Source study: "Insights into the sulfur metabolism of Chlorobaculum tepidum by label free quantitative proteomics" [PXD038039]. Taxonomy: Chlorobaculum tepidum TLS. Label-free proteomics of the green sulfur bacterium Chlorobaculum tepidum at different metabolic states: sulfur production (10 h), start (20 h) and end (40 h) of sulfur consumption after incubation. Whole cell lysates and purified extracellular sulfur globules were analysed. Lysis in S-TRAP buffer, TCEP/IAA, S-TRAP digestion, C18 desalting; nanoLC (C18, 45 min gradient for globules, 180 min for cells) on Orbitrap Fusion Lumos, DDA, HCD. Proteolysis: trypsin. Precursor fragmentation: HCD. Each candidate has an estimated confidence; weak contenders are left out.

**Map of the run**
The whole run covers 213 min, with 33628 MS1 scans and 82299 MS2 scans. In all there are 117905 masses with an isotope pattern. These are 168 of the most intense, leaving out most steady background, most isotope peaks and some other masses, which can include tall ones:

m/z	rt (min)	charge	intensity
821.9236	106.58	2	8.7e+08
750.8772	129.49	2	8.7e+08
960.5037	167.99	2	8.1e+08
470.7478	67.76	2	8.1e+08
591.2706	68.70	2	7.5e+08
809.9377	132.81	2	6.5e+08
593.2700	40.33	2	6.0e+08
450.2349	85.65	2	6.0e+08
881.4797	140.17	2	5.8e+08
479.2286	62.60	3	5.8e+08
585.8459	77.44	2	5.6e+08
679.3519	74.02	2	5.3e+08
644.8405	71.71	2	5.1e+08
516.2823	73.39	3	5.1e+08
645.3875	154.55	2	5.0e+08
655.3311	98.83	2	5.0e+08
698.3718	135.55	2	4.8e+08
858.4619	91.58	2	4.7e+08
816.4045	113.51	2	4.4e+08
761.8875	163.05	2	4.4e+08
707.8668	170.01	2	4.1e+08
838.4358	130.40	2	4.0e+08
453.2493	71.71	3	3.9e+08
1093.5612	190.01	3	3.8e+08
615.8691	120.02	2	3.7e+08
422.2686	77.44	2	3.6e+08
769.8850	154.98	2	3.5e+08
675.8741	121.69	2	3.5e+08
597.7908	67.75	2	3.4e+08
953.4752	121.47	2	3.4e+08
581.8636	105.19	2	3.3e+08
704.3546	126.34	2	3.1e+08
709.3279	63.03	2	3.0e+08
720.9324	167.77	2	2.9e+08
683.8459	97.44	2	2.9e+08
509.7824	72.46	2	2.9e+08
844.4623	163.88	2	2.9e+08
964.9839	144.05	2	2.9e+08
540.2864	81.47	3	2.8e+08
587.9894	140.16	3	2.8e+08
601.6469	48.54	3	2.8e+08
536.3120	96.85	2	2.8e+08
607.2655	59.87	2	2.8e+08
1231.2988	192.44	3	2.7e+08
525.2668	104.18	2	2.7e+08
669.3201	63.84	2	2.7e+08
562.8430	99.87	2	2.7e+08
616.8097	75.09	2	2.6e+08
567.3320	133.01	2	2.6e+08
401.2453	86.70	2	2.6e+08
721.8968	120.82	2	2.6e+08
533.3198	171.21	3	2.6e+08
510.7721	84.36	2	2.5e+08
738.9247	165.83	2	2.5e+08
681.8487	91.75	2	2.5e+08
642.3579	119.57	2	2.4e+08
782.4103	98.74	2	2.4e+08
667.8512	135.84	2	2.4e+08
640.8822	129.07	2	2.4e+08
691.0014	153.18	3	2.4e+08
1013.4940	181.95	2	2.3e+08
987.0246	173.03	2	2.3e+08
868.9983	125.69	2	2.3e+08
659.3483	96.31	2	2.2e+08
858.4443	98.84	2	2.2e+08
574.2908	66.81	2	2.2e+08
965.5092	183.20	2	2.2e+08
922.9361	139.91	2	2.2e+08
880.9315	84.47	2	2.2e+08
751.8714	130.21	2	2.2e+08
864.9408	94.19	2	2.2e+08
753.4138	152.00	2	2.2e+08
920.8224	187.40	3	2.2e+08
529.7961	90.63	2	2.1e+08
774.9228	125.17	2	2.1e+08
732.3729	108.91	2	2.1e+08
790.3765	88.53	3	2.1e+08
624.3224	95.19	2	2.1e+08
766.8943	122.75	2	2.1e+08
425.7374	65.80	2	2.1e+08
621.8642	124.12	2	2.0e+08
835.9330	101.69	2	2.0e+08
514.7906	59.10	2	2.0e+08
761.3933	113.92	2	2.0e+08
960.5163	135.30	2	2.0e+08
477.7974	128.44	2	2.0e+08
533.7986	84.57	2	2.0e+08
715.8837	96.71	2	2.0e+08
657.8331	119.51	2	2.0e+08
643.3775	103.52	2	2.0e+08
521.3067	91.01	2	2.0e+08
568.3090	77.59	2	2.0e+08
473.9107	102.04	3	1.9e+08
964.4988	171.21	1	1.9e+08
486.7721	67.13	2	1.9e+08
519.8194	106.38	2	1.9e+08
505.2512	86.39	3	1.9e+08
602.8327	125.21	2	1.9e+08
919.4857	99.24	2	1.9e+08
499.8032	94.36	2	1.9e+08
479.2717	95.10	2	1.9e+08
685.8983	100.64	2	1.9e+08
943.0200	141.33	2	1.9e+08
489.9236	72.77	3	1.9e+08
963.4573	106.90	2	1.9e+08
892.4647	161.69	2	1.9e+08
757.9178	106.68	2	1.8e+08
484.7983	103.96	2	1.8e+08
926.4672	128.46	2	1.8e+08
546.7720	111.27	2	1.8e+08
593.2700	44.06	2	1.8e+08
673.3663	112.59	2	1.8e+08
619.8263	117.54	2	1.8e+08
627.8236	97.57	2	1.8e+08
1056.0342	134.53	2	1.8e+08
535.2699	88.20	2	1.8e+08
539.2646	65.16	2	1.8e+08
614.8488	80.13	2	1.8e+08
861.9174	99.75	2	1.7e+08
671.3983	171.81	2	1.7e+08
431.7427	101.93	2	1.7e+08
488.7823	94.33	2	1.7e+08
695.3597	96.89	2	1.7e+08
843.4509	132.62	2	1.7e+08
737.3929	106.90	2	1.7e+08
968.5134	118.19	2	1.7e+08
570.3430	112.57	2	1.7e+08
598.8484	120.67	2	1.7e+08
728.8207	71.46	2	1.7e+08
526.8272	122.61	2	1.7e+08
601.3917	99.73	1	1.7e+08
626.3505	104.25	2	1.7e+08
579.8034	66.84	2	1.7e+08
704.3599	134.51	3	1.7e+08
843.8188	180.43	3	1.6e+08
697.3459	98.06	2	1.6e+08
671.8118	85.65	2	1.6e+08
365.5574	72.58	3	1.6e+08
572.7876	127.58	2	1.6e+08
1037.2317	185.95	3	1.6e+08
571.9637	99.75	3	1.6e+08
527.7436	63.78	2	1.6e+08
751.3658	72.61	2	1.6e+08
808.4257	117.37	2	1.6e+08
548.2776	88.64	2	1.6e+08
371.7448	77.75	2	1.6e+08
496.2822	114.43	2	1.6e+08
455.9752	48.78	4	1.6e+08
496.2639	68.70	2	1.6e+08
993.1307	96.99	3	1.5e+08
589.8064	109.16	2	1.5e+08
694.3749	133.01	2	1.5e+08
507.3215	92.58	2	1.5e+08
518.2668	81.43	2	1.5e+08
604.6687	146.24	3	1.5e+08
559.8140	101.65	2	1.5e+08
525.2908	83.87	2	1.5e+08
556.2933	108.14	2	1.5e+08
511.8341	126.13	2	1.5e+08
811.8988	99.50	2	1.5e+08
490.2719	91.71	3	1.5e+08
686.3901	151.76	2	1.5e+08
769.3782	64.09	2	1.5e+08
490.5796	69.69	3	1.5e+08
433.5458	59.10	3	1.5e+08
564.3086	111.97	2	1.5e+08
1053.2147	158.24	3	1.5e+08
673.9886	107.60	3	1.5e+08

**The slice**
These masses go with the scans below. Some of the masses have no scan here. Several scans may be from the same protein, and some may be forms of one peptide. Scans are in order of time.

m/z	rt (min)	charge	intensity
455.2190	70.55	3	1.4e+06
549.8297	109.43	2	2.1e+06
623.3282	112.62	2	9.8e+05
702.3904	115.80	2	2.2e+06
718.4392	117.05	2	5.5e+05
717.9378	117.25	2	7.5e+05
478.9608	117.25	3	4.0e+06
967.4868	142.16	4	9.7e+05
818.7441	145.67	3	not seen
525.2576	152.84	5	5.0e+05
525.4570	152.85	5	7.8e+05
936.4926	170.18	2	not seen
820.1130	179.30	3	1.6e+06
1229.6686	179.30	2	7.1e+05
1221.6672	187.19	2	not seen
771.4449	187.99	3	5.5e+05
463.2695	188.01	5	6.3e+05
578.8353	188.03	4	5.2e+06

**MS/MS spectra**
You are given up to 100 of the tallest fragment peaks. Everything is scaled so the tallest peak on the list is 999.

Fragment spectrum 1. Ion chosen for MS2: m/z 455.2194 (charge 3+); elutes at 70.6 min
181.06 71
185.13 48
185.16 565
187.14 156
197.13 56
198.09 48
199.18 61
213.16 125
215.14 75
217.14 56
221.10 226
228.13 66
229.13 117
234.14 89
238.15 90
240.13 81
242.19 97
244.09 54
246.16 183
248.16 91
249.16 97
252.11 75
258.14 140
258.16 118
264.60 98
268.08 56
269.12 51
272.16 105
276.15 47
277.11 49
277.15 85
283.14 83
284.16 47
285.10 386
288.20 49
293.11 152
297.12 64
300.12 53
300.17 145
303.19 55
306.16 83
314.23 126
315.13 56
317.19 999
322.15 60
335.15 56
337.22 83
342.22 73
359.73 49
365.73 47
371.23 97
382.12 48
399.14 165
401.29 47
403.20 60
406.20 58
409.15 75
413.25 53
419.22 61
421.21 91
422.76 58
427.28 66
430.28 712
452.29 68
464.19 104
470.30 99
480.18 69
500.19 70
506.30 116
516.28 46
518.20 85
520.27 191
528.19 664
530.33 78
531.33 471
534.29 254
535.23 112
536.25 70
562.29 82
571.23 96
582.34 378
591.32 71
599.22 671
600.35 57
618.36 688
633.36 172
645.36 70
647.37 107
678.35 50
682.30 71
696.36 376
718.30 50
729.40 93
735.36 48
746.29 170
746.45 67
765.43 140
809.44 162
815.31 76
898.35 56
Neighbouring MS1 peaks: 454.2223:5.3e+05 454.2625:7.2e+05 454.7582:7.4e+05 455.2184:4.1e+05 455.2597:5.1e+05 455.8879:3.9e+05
Identified fragments: y2 +AR (246.16), y3 +A (317.19), y4 +I (430.28), y5 +T (531.33), y6 +S (618.36), y7 +F (765.43), b2 +M[Oxidation]H (285.10), b3 +N (399.14), b4 +E (528.19), b4(2+) (264.60), b5 +A (599.22), b5(2+) (300.12), b6 +F (746.29), y2-NH3 (229.13), y3-NH3 (300.17), y4-NH3 (413.25), y6-H2O (600.35), b2-CH4SO (221.10), b3-CH4SO (335.15), b3-NH3 (382.12), b4-CH4SO (464.19), b5-CH4SO (535.23), b6-CH4SO (682.30), b7-H2O (815.31), a4 (500.19), a5 (571.23), a6 (718.30), internal IA (185.13), internal TI-CO (187.14), internal TI-H2O (197.13), internal TI (215.14), internal NE (244.09), internal HN (252.11), internal NEA-H2O (297.12), internal NEA (315.13)
Candidate peptides:
1. M[Oxidation]HNEAFSTIAAR	99%
Source protein: Peptidase, M20/M25/M40 family (CT1052, Q8KDJ8)

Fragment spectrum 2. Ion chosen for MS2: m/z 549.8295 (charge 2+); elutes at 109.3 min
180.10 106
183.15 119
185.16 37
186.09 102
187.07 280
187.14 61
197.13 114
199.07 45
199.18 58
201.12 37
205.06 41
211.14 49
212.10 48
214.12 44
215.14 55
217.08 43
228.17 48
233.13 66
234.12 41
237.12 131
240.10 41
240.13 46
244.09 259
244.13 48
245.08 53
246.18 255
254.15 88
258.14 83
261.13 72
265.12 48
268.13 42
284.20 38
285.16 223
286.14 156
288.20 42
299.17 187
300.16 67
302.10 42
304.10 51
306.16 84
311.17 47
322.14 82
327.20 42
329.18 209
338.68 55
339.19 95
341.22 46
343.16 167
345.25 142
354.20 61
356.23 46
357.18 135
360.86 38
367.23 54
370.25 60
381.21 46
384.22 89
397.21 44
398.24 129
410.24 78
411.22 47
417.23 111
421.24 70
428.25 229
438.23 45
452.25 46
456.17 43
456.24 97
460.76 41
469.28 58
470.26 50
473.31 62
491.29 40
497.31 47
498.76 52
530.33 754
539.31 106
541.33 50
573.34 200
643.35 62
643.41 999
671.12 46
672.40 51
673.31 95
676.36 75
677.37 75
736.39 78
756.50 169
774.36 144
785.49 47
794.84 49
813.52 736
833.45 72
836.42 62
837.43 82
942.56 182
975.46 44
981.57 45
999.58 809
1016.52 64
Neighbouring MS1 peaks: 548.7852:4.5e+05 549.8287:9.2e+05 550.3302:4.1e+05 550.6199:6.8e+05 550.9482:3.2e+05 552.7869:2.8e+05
Identified fragments: y2 +VK (246.18), y3 +V (345.25), y4 +Q (473.31), y5 +G (530.33), y6 +I (643.41), y7 +I (756.50), y8 +G (813.52), y9 +E (942.56), y10 +G (999.58), b3 +VGE (286.14), b4 +G (343.16), b5 +I (456.24), y2-H2O (228.17), y10-H2O (981.57), y10-H2O(2+) (491.29), b3-H2O (268.13), b5-H2O (438.23), a3 (258.14), a5 (428.25), internal GQ (186.09), internal GE (187.07), internal GEG (244.09), internal GII (284.20), internal GQV (285.16), internal IGQ (299.17), internal EGI (300.16), internal QVV (327.20), internal GIIG (341.22), internal GEGI (357.18), internal GQVV (384.22), internal IGQV (398.24)
Candidate peptides:
1. VGEGIIGQVVK	99%
Source protein: Nitrogen fixation specific regulatory protein nifA (nifA, Q8KC95)

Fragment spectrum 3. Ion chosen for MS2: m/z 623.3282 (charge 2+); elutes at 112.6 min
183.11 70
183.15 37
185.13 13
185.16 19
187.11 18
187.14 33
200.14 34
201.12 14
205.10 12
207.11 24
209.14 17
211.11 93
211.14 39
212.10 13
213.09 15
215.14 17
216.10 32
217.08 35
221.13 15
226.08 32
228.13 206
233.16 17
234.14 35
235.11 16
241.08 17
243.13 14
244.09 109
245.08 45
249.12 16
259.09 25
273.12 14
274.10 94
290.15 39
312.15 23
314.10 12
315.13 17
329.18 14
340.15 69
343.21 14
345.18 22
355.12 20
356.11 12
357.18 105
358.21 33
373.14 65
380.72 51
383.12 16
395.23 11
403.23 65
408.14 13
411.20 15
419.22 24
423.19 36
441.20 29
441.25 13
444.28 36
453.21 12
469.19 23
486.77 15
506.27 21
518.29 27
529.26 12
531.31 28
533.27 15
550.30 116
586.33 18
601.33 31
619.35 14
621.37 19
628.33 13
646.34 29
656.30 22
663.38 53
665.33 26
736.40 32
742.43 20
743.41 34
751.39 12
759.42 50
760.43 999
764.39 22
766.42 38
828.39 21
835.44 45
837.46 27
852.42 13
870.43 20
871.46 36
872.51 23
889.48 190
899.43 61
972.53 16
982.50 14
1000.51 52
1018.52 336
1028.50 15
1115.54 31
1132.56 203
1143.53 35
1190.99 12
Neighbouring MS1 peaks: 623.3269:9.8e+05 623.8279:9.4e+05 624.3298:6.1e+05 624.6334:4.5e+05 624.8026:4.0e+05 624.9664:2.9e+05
Identified fragments: y2 +DR (290.15), y3 +L (403.23), y4 +F (550.30), y5 +L (663.38), y6 +P (760.43), y6(2+) (380.72), y7 +E (889.48), y8 +E (1018.52), y9 +N (1132.56), b2 +IN (228.13), b3 +E (357.18), y2-NH3 (273.12), y4-NH3 (533.27), y6-H2O (742.43), y6-NH3 (743.41), y7-H2O (871.46), y8-H2O (1000.51), y9-NH3 (1115.54), b2-NH3 (211.11), b3-NH3 (340.15), b4-NH3 (469.19), a2 (200.14), a3 (329.18), internal PL-CO (183.15), internal PL (211.14), internal NE-CO (216.10), internal NE-H2O (226.08), internal EE-H2O (241.08), internal NE (244.09), internal EE (259.09), internal NEE-H2O (355.12), internal PLF (358.21), internal NEE (373.14), internal PLFLD (586.33)
Candidate peptides:
1. INEEPLFLDR	99%
Source protein: Nitrogen fixation specific regulatory protein nifA (nifA, Q8KC95)

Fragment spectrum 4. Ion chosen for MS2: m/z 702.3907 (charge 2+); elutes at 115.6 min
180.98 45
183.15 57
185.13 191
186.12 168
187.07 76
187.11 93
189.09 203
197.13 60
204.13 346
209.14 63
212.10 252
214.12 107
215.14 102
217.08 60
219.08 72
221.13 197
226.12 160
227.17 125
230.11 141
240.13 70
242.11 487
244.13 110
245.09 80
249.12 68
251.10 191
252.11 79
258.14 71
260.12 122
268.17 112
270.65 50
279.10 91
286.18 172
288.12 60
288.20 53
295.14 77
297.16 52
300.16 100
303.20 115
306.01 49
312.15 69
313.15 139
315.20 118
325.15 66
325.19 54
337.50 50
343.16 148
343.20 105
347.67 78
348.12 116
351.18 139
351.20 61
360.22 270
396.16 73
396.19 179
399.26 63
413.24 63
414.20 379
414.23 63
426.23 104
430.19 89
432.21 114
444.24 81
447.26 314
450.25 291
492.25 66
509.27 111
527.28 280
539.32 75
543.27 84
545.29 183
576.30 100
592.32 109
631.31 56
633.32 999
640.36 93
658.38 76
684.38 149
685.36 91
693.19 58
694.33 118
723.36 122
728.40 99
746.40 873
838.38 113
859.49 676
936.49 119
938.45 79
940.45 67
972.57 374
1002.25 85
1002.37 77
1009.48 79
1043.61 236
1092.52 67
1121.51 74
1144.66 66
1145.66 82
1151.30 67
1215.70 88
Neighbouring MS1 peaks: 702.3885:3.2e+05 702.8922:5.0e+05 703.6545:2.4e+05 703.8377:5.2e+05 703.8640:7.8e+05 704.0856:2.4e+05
Identified fragments: y2 +GK (204.13), y3 +V (303.20), y4 +G (360.22), y5 +S (447.26), y6 +E (576.30), y7 +G (633.32), y8 +L (746.40), y9 +I (859.49), y10 +L (972.57), y11 +A (1043.61), y12 +T (1144.66), y13 +A (1215.70), b2 +TS (189.09), b3 +A (260.12), b5 +TA (432.21), b6 +L (545.29), b7 +I (658.38), y2-H2O (186.12), y2-NH3 (187.11), y3-NH3 (286.18), y4-NH3 (343.20), y8-H2O (728.40), b3-H2O (242.11), b4-H2O (343.16), b5-H2O (414.20), b6-H2O (527.28), b7-H2O (640.36), internal AL (185.13), internal GE (187.07), internal GVG (214.12), internal ES (217.08), internal ATA-H2O (226.12), internal LI (227.17), internal ATA (244.13), internal LGE (300.16), internal TALI (399.26), internal ILGE (413.24), y12+i (1145.66)
Candidate peptides:
1. TSATALILGESGVGK	99%
Source protein: Nitrogen fixation specific regulatory protein nifA (nifA, Q8KC95)

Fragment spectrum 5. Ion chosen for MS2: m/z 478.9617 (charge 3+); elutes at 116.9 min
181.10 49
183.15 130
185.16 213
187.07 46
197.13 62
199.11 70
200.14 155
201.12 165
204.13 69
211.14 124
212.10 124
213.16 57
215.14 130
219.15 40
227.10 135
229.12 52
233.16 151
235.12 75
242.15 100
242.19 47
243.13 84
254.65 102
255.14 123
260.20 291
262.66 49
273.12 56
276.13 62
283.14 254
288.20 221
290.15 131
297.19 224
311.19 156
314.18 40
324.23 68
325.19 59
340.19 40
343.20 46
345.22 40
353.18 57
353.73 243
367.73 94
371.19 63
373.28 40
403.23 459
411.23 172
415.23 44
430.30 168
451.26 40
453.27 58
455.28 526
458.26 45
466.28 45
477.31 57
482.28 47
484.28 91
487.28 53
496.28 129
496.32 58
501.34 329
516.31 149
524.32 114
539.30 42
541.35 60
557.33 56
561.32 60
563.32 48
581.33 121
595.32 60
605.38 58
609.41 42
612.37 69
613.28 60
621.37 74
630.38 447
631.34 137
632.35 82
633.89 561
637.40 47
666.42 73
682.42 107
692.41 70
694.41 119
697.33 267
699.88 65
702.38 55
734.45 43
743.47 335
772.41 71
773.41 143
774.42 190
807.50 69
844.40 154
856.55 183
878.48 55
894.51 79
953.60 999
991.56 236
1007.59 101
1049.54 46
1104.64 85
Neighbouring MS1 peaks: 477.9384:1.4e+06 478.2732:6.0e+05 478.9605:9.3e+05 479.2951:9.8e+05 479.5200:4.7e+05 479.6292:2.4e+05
Identified fragments: y2 +LK (260.20), y3 +L (373.28), y4 +G (430.30), y5 +A (501.34), y6 +E (630.38), y7 +I (743.47), y8 +L (856.55), y9 +P (953.60), y9(2+) (477.31), y10(2+) +K (541.35), y12(2+) +GA (605.38), y13(2+) +G (633.89), y14(2+) +P (682.42), y14(3+) (455.28), b4 (283.14), b8 (692.41), y2-H2O (242.19), y6-H2O (612.37), a4 (255.14), internal PGG (212.10), internal AGL (242.15), internal AKP (297.19), internal GGAK (314.18), internal PLI (324.23), internal IEAG (371.19), internal PGGAK (411.23), internal PLIE (453.27), internal PLIEAG (581.33)
Candidate peptides:
1. APGGAKPLIEAGLLK	99%
Source protein: Peptidase, M20/M25/M40 family (CT1052, Q8KDJ8)
Likely also present: KSLEVTKPELSADILDR/4 at m/z 479.27, with y2 (290.15), y3 (403.23), b4 (458.26), y4 (516.31), b5 (557.33), y5 (631.34), y6 (702.38)

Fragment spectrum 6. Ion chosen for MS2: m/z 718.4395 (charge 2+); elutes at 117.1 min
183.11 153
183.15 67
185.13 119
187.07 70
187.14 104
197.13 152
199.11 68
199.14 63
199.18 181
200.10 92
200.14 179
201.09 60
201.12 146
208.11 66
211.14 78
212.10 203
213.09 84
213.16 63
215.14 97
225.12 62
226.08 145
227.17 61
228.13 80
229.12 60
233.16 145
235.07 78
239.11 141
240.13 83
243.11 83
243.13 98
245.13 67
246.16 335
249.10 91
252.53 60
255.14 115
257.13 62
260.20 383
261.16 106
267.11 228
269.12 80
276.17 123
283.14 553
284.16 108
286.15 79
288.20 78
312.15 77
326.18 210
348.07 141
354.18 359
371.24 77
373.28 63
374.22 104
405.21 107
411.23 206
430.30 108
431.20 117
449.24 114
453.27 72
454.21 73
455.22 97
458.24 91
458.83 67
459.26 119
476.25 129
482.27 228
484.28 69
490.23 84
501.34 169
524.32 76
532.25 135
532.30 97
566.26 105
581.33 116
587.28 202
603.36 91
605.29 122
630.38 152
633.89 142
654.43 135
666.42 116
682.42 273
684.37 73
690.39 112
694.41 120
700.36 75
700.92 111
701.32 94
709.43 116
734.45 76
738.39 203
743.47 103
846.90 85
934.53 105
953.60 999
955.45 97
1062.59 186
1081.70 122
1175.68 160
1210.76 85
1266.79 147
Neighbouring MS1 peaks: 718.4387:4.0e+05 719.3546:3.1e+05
Identified fragments: y2 +LK (260.20), y3 +L (373.28), y4 +G (430.30), y5 +A (501.34), y6 +E (630.38), y7 +I (743.47), y9 +PL (953.60), y10 +K (1081.70), y13 +GGA (1266.79), y13(2+) (633.89), y14(2+) +P (682.42), b4 (283.14), b5 +A (354.18), b6 +K (482.27), b10 (934.53), b12 +AG (1062.59), b13 +L (1175.68), b3-H2O (208.11), b10-NH3(2+) (459.26), a4 (255.14), a5 (326.18), internal PGG (212.10), internal PGGAK (411.23), internal PLIE (453.27), internal PLIEAG (581.33)
Candidate peptides:
1. APGGAKPLIEAGLLK picked at isotope +1	99%
Source protein: Peptidase, M20/M25/M40 family (CT1052, Q8KDJ8)

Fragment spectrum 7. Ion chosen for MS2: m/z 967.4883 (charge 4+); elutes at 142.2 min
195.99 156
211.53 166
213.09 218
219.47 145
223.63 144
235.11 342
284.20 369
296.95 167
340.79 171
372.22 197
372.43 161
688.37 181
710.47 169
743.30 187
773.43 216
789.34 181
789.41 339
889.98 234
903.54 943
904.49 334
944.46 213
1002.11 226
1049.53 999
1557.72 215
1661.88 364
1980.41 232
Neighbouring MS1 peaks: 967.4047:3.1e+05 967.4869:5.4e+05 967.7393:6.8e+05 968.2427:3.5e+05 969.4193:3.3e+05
Identified fragments: y6 (688.37), y7 +T (789.41), y9 +PY (1049.53), b3 +AVI (284.20), b15 (1661.88)
Candidate peptides:
1. AVILSEDNVIHGYHLPPSLQTAESSGTPYTGDLQQK picked at isotope +1	60%
Source protein: Nitrogen fixation specific regulatory protein nifA (nifA, Q8KC95), if the peptide is right

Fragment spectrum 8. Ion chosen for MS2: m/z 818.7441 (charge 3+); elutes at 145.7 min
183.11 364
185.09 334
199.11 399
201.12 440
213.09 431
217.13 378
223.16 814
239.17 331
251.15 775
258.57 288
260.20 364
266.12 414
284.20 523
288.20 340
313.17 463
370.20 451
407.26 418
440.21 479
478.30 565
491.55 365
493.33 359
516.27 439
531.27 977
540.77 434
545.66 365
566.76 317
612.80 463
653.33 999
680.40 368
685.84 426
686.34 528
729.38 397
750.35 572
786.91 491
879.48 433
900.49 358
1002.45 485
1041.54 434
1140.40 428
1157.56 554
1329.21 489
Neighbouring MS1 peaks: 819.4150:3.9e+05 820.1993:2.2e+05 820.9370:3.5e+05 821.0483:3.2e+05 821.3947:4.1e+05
Identified fragments: y2 +IK (260.20), y3 +F (407.26), y4 +A (478.30), y6 +TT (680.40), b2 +HL (251.15), b4 +HQ (516.27), b5 +H (653.33), b7(2+) +PE (440.21), b11(2+) (685.84), b12(2+) +E (750.35), b3-H2O (370.20), b9-H2O(2+) (531.27), b10-H2O(2+) (612.80), a2 (223.16), internal LS-H2O (183.11), internal LS (201.12), internal HQ (266.12), b11(2+)+i (686.34)
Candidate peptides:
1. HLHQHPELSYQEFQTTAFIK	99%
Source protein: Peptidase, M20/M25/M40 family (CT1052, Q8KDJ8)

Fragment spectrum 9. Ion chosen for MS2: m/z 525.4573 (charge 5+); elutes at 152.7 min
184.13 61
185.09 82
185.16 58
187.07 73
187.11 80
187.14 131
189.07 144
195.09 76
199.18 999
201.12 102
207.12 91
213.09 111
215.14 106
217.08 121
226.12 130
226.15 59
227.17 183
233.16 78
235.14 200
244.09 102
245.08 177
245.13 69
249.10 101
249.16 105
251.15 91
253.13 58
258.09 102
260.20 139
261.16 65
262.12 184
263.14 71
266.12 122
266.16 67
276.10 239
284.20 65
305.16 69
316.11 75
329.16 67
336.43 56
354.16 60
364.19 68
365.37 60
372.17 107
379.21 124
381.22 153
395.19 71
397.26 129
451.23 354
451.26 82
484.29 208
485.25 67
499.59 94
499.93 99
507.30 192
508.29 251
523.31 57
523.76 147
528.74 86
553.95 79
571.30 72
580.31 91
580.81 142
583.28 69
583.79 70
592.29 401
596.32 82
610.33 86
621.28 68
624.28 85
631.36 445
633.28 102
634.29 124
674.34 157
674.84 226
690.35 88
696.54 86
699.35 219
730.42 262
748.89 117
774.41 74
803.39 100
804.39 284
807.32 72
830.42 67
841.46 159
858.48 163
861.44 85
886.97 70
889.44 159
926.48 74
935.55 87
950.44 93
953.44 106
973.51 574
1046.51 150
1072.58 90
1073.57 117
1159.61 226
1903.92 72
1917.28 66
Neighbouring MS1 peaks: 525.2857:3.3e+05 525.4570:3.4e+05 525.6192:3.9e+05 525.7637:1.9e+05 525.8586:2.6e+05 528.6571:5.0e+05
Identified fragments: y3 +PHK (381.22), y6 +ASA (610.33), y9 +GGH (861.44), y11 +GQ (1046.51), y11(2+) (523.76), y12(2+) +H (592.29), y12(3+) (395.19), y14(2+) +TI (699.35), y15(2+) +V (748.89), y15(3+) (499.59), y16(2+) +Y (830.42), y16(3+) (553.95), y17(2+) +L (886.97), b3 +GGF (262.12), y2-H2O (266.16), y12-H2O(2+) (583.28), y14-H2O(2+) (690.35), y15(3+)+i (499.93), y12-H2O(2+)+i (583.79)
Candidate peptides:
1. GGFMAAADELYVTIHGQGGHASAPHK picked at isotope +1	90%
Source protein: Peptidase, M20/M25/M40 family (CT1052, Q8KDJ8)

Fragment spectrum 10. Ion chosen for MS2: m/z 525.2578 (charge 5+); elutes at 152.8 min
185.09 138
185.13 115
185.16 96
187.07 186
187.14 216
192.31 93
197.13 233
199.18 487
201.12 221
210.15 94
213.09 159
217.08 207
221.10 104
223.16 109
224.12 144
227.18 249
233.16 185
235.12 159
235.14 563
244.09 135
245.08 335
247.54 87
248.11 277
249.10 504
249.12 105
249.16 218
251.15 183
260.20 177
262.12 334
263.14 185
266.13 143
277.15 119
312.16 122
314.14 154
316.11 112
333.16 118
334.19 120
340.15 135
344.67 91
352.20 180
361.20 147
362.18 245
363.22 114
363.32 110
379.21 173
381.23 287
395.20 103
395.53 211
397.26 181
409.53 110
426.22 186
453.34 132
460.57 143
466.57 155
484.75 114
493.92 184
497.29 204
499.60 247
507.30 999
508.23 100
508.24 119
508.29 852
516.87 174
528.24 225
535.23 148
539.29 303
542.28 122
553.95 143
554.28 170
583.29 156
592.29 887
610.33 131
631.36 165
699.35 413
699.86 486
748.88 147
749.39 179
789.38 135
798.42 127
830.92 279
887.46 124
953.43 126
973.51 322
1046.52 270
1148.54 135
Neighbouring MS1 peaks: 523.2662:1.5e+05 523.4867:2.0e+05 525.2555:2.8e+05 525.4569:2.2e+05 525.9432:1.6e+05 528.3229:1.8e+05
Identified fragments: y3 +PHK (381.23), y5 +SA (539.29), y6 +A (610.33), y11 (1046.52), y12(2+) +H (592.29), y12(3+) (395.20), y14(2+) +TI (699.35), y14(3+) (466.57), y15(2+) +V (748.88), y15(3+) (499.60), y16(3+) +Y (553.95), b3 +GGF (262.12), b6 +MAA (535.23), y3-H2O (363.22), y12-H2O(2+) (583.29), internal GHA (266.13), internal ADE (316.11), internal TIH-H2O (334.19), internal TIH (352.20), y16(3+)+i (554.28), y14(2+)+i (699.86), y15(2+)+i (749.39)
Candidate peptides:
1. GGFMAAADELYVTIHGQGGHASAPHK	90%
Source protein: Peptidase, M20/M25/M40 family (CT1052, Q8KDJ8)

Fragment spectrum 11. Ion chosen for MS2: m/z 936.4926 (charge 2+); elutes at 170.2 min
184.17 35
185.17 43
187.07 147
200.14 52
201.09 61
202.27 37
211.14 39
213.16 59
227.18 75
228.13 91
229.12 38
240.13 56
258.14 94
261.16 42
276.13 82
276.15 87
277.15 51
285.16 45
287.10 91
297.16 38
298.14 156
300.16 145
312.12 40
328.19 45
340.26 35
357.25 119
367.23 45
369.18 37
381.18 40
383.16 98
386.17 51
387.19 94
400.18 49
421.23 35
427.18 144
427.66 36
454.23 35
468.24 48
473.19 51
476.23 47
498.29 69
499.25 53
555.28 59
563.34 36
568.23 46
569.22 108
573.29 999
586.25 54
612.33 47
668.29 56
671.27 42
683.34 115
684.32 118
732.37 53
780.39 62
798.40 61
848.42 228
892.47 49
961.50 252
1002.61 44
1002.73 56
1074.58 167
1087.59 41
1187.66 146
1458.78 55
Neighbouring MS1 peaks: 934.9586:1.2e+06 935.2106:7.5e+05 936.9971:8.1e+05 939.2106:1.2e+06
Identified fragments: y2 +EK (276.15), y4 +AE (476.23), y5 +P (573.29), y7 +FQ (848.42), y8 +I (961.50), y9 +L (1074.58), y10 +L (1187.66), y13 +GDV (1458.78), b2 +DA (187.07), b3 +L (300.16), b6 +NGD (586.25), b8 +VL (798.40), y2-H2O (258.14), y3-H2O (387.19), y5-H2O (555.28), y6-H2O (683.34), y6-NH3 (684.32), b6-H2O (568.23), b6-NH3 (569.22), b7-NH3 (668.29), b8-H2O (780.39), internal VL-CO (185.17), internal LN-CO (200.14), internal AE (201.09), internal VL (213.16), internal LL (227.18), internal LN (228.13), internal IF (261.16), internal FQ (276.13), internal LNG (285.16), internal NGD (287.10), internal QPA (297.16), internal PAE (298.14), internal DVL (328.19), internal LLI (340.26), internal NGDV (386.17), internal LNGD (400.18), internal PAEE (427.18)
Candidate peptides:
1. DALNGDVLLIFQPAEEK	99%
Source protein: Peptidase, M20/M25/M40 family (CT1052, Q8KDJ8)

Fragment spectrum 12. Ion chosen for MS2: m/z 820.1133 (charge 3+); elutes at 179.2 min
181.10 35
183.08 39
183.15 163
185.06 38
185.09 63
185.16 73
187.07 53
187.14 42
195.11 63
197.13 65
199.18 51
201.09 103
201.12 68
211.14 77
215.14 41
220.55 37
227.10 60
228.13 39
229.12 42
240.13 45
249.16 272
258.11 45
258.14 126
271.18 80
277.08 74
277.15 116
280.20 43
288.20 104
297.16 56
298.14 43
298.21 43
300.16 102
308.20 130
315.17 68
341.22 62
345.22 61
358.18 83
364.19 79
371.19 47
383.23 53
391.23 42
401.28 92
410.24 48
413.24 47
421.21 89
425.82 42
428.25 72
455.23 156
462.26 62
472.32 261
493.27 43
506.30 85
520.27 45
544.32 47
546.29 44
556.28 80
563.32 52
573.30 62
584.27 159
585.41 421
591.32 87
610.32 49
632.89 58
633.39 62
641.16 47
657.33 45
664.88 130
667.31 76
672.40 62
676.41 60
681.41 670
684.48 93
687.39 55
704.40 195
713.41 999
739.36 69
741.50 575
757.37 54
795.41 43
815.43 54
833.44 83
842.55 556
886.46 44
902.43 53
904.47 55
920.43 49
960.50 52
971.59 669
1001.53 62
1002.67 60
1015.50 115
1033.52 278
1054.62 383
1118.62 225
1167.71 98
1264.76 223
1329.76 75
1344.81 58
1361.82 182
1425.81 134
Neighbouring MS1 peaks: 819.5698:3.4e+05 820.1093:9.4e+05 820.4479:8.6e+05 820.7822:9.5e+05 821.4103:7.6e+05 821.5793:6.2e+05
Identified fragments: y2 +LR (288.20), y3 +L (401.28), y4 +A (472.32), y5 +I (585.41), y6 +V (684.48), y7 +G (741.50), y8 +T (842.55), y9 +E (971.59), y10 +M[Oxidation] (1118.62), y12(2+) +PL (664.88), y13 +P (1425.81), y13(2+) (713.41), b2 +YL (277.15), b3 +S (364.19), b4 +G (421.21), b6 +LG (591.32), b7 +I (704.40), b8 +E (833.44), b9 +A (904.47), b10 +E (1033.52), y2-NH3 (271.18), y10-CH4SO (1054.62), y11-CH4SO (1167.71), y12-CH4SO (1264.76), y12-CH4SO(2+) (632.89), y13-CH4SO (1361.82), y13-CH4SO(2+) (681.41), b6-H2O (573.30), b8-H2O (815.43), b10-H2O (1015.50), a2 (249.16), a6 (563.32), a7 (676.41), internal EA-H2O (183.08), internal PL-CO (183.15), internal PP (195.11), internal EA (201.09), internal LS (201.12), internal PL (211.14), internal EP (227.10), internal GLG (228.13), internal LSG-H2O (240.13), internal LSG (258.14), internal M[Oxidation]E (277.08), internal AEP (298.14), internal IAL (298.21), internal GIE (300.16), internal PPL (308.20), internal SGLG (315.17), internal GLGI (341.22), internal PLM[Oxidation] (358.18), internal GIEA (371.19), internal LGIE (413.24), internal PPLM[Oxidation] (455.23), internal PPLM[Oxidation]E (584.27), y12-CH4SO(2+)+i (633.39)
Candidate peptides:
1. YLSGLGIEAEPPLM[Oxidation]ETGVIALLR	99%
Source protein: Peptidase, M20/M25/M40 family (CT1052, Q8KDJ8)

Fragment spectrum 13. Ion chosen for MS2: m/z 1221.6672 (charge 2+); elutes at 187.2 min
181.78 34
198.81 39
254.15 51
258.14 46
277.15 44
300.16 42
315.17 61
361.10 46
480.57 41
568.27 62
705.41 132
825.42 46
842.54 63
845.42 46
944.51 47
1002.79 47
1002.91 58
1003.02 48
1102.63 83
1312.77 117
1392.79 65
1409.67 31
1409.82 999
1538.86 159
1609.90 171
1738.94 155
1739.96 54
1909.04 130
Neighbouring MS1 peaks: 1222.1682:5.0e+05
Against scan 12, this peptide measures about 16.00 Da lighter. Shared peaks include that scan's b2 and y8. Shifted by that mass, divided by the ion's charge: scan 12's y10 to 1102.63, y13 to 1409.82, y13(2+) to 705.41.
Identified fragments: y8 (842.54), y10 +ME (1102.63), y12 +PL (1312.77), y13 +P (1409.82), y13(2+) (705.41), y14 +E (1538.86), y15 +A (1609.90), y16 +E (1738.94), y18 +GI (1909.04), b2 +YL (277.15), y13-NH3 (1392.79), internal LSG (258.14), internal GIE (300.16), internal SGLG (315.17)
Candidate peptides:
1. YLSGLGIEAEPPLMETGVIALLR	90%
Source protein: Peptidase, M20/M25/M40 family (CT1052, Q8KDJ8)

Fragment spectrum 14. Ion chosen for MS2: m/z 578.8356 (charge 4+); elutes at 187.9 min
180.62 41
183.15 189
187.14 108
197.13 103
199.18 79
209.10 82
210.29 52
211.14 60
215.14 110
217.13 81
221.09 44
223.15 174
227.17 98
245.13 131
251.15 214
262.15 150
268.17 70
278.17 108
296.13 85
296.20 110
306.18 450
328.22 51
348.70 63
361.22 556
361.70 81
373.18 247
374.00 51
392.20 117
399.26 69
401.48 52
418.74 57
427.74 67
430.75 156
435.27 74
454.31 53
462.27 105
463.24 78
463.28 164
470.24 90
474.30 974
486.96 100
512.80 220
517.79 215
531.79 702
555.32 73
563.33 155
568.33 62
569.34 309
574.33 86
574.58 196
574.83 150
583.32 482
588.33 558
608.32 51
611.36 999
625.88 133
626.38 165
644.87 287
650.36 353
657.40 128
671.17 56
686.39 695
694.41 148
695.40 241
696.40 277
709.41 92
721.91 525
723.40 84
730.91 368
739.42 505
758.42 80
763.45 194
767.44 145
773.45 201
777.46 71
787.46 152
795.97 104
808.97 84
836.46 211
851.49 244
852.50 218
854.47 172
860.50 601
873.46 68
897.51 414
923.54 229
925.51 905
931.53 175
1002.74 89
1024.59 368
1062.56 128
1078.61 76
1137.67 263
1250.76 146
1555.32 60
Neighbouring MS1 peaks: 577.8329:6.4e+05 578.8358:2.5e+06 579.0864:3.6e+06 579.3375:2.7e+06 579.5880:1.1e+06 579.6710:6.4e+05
Identified fragments: y2 +SR (262.15), y3 +V (361.22), y4 +L (474.30), y5 +H (611.36), y5(2+) (306.18), y6 +Q (739.42), y7 +L (852.50), y8 +A (923.54), y8(2+) (462.27), y9 +T (1024.59), y9(2+) (512.80), y10 +I (1137.67), y10(2+) (569.34), y11 +I (1250.76), y11(2+) (625.88), y12(2+) +H (694.41), y12(3+) (463.28), y13(3+) +A (486.96), y14(2+) +S (773.45), y15(2+) +A (808.97), b3 +TRD (373.18), b4 +P (470.24), b5 +I (583.32), b6 +L (696.40), b6(2+) (348.70), b7 +A (767.44), b8 +S (854.47), b8(2+) (427.74), b9 +A (925.51), b10 +H (1062.56), b10(2+) (531.79), b11(2+) +I (588.33), b12(2+) +I (644.87), b13(2+) +T (695.40), b14(2+) +A (730.91), b15(2+) +L (787.46), b16(2+) +Q (851.49), y2-NH3 (245.13), y6-NH3(2+) (361.70), b8-H2O (836.46), b8-H2O(2+) (418.74), b13-H2O(2+) (686.39), b14-H2O(2+) (721.91), a5 (555.32), a9 (897.51), precursor-H2O(4+) (574.33), precursor-NH3(4+) (574.58), internal PI-CO (183.15), internal IT-CO (187.14), internal IT-H2O (197.13), internal IL-CO (199.18), internal AH (209.10), internal PI (211.14), internal IT (215.14), internal HI-CO (223.15), internal IL (227.17), internal HI (251.15), internal SAH (296.13), internal IIT (328.22), internal IITA (399.26), internal AHII (435.27), precursor-NH3(4+)+i (574.83), y11(2+)+i (626.38)
Candidate peptides:
1. TRDPILASAHIITALQHLVSR	99%
Source protein: Peptidase, M20/M25/M40 family (CT1052, Q8KDJ8)

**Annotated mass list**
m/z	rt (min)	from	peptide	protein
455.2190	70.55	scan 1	M[Oxidation]HNEAFSTIAAR	Peptidase, M20/M25/M40 family (Q8KDJ8)
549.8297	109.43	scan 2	VGEGIIGQVVK	nifA
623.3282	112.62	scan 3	INEEPLFLDR	nifA
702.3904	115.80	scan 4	TSATALILGESGVGK	nifA
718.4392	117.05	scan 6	APGGAKPLIEAGLLK picked at isotope +1	Peptidase, M20/M25/M40 family (Q8KDJ8)
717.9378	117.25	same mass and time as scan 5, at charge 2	APGGAKPLIEAGLLK	Peptidase, M20/M25/M40 family (Q8KDJ8)
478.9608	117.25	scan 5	APGGAKPLIEAGLLK	Peptidase, M20/M25/M40 family (Q8KDJ8)
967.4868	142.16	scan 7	AVILSEDNVIHGYHLPPSLQTAESSGTPYTGDLQQK picked at isotope +1 (uncertain)	nifA, if the peptide is right
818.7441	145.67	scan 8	HLHQHPELSYQEFQTTAFIK	Peptidase, M20/M25/M40 family (Q8KDJ8)
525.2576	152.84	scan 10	GGFMAAADELYVTIHGQGGHASAPHK	Peptidase, M20/M25/M40 family (Q8KDJ8)
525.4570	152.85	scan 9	GGFMAAADELYVTIHGQGGHASAPHK picked at isotope +1	Peptidase, M20/M25/M40 family (Q8KDJ8)
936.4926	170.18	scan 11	DALNGDVLLIFQPAEEK	Peptidase, M20/M25/M40 family (Q8KDJ8)
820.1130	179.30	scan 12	YLSGLGIEAEPPLM[Oxidation]ETGVIALLR	Peptidase, M20/M25/M40 family (Q8KDJ8)
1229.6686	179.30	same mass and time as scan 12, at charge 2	YLSGLGIEAEPPLM[Oxidation]ETGVIALLR	Peptidase, M20/M25/M40 family (Q8KDJ8)
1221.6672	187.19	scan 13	YLSGLGIEAEPPLMETGVIALLR	Peptidase, M20/M25/M40 family (Q8KDJ8)
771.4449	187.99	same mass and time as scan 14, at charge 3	TRDPILASAHIITALQHLVSR	Peptidase, M20/M25/M40 family (Q8KDJ8)
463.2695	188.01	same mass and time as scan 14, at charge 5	TRDPILASAHIITALQHLVSR	Peptidase, M20/M25/M40 family (Q8KDJ8)
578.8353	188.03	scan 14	TRDPILASAHIITALQHLVSR	Peptidase, M20/M25/M40 family (Q8KDJ8)

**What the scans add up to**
- Scans 1, 5, 6, 8, 9, 10, 11, 12, 13 and 14: 7 peptides of Peptidase, M20/M25/M40 family (CT1052, Q8KDJ8). These scans cover residues 1-12, 30-49, 51-73, 137-168 and 194-240 of its 406 residues.
- Scans 2, 3 and 4: 3 peptides of Nitrogen fixation specific regulatory protein nifA (nifA, Q8KC95). These scans cover residues 80-90, 100-109 and 248-262 of its 540 residues. Scan 7 may belong here too.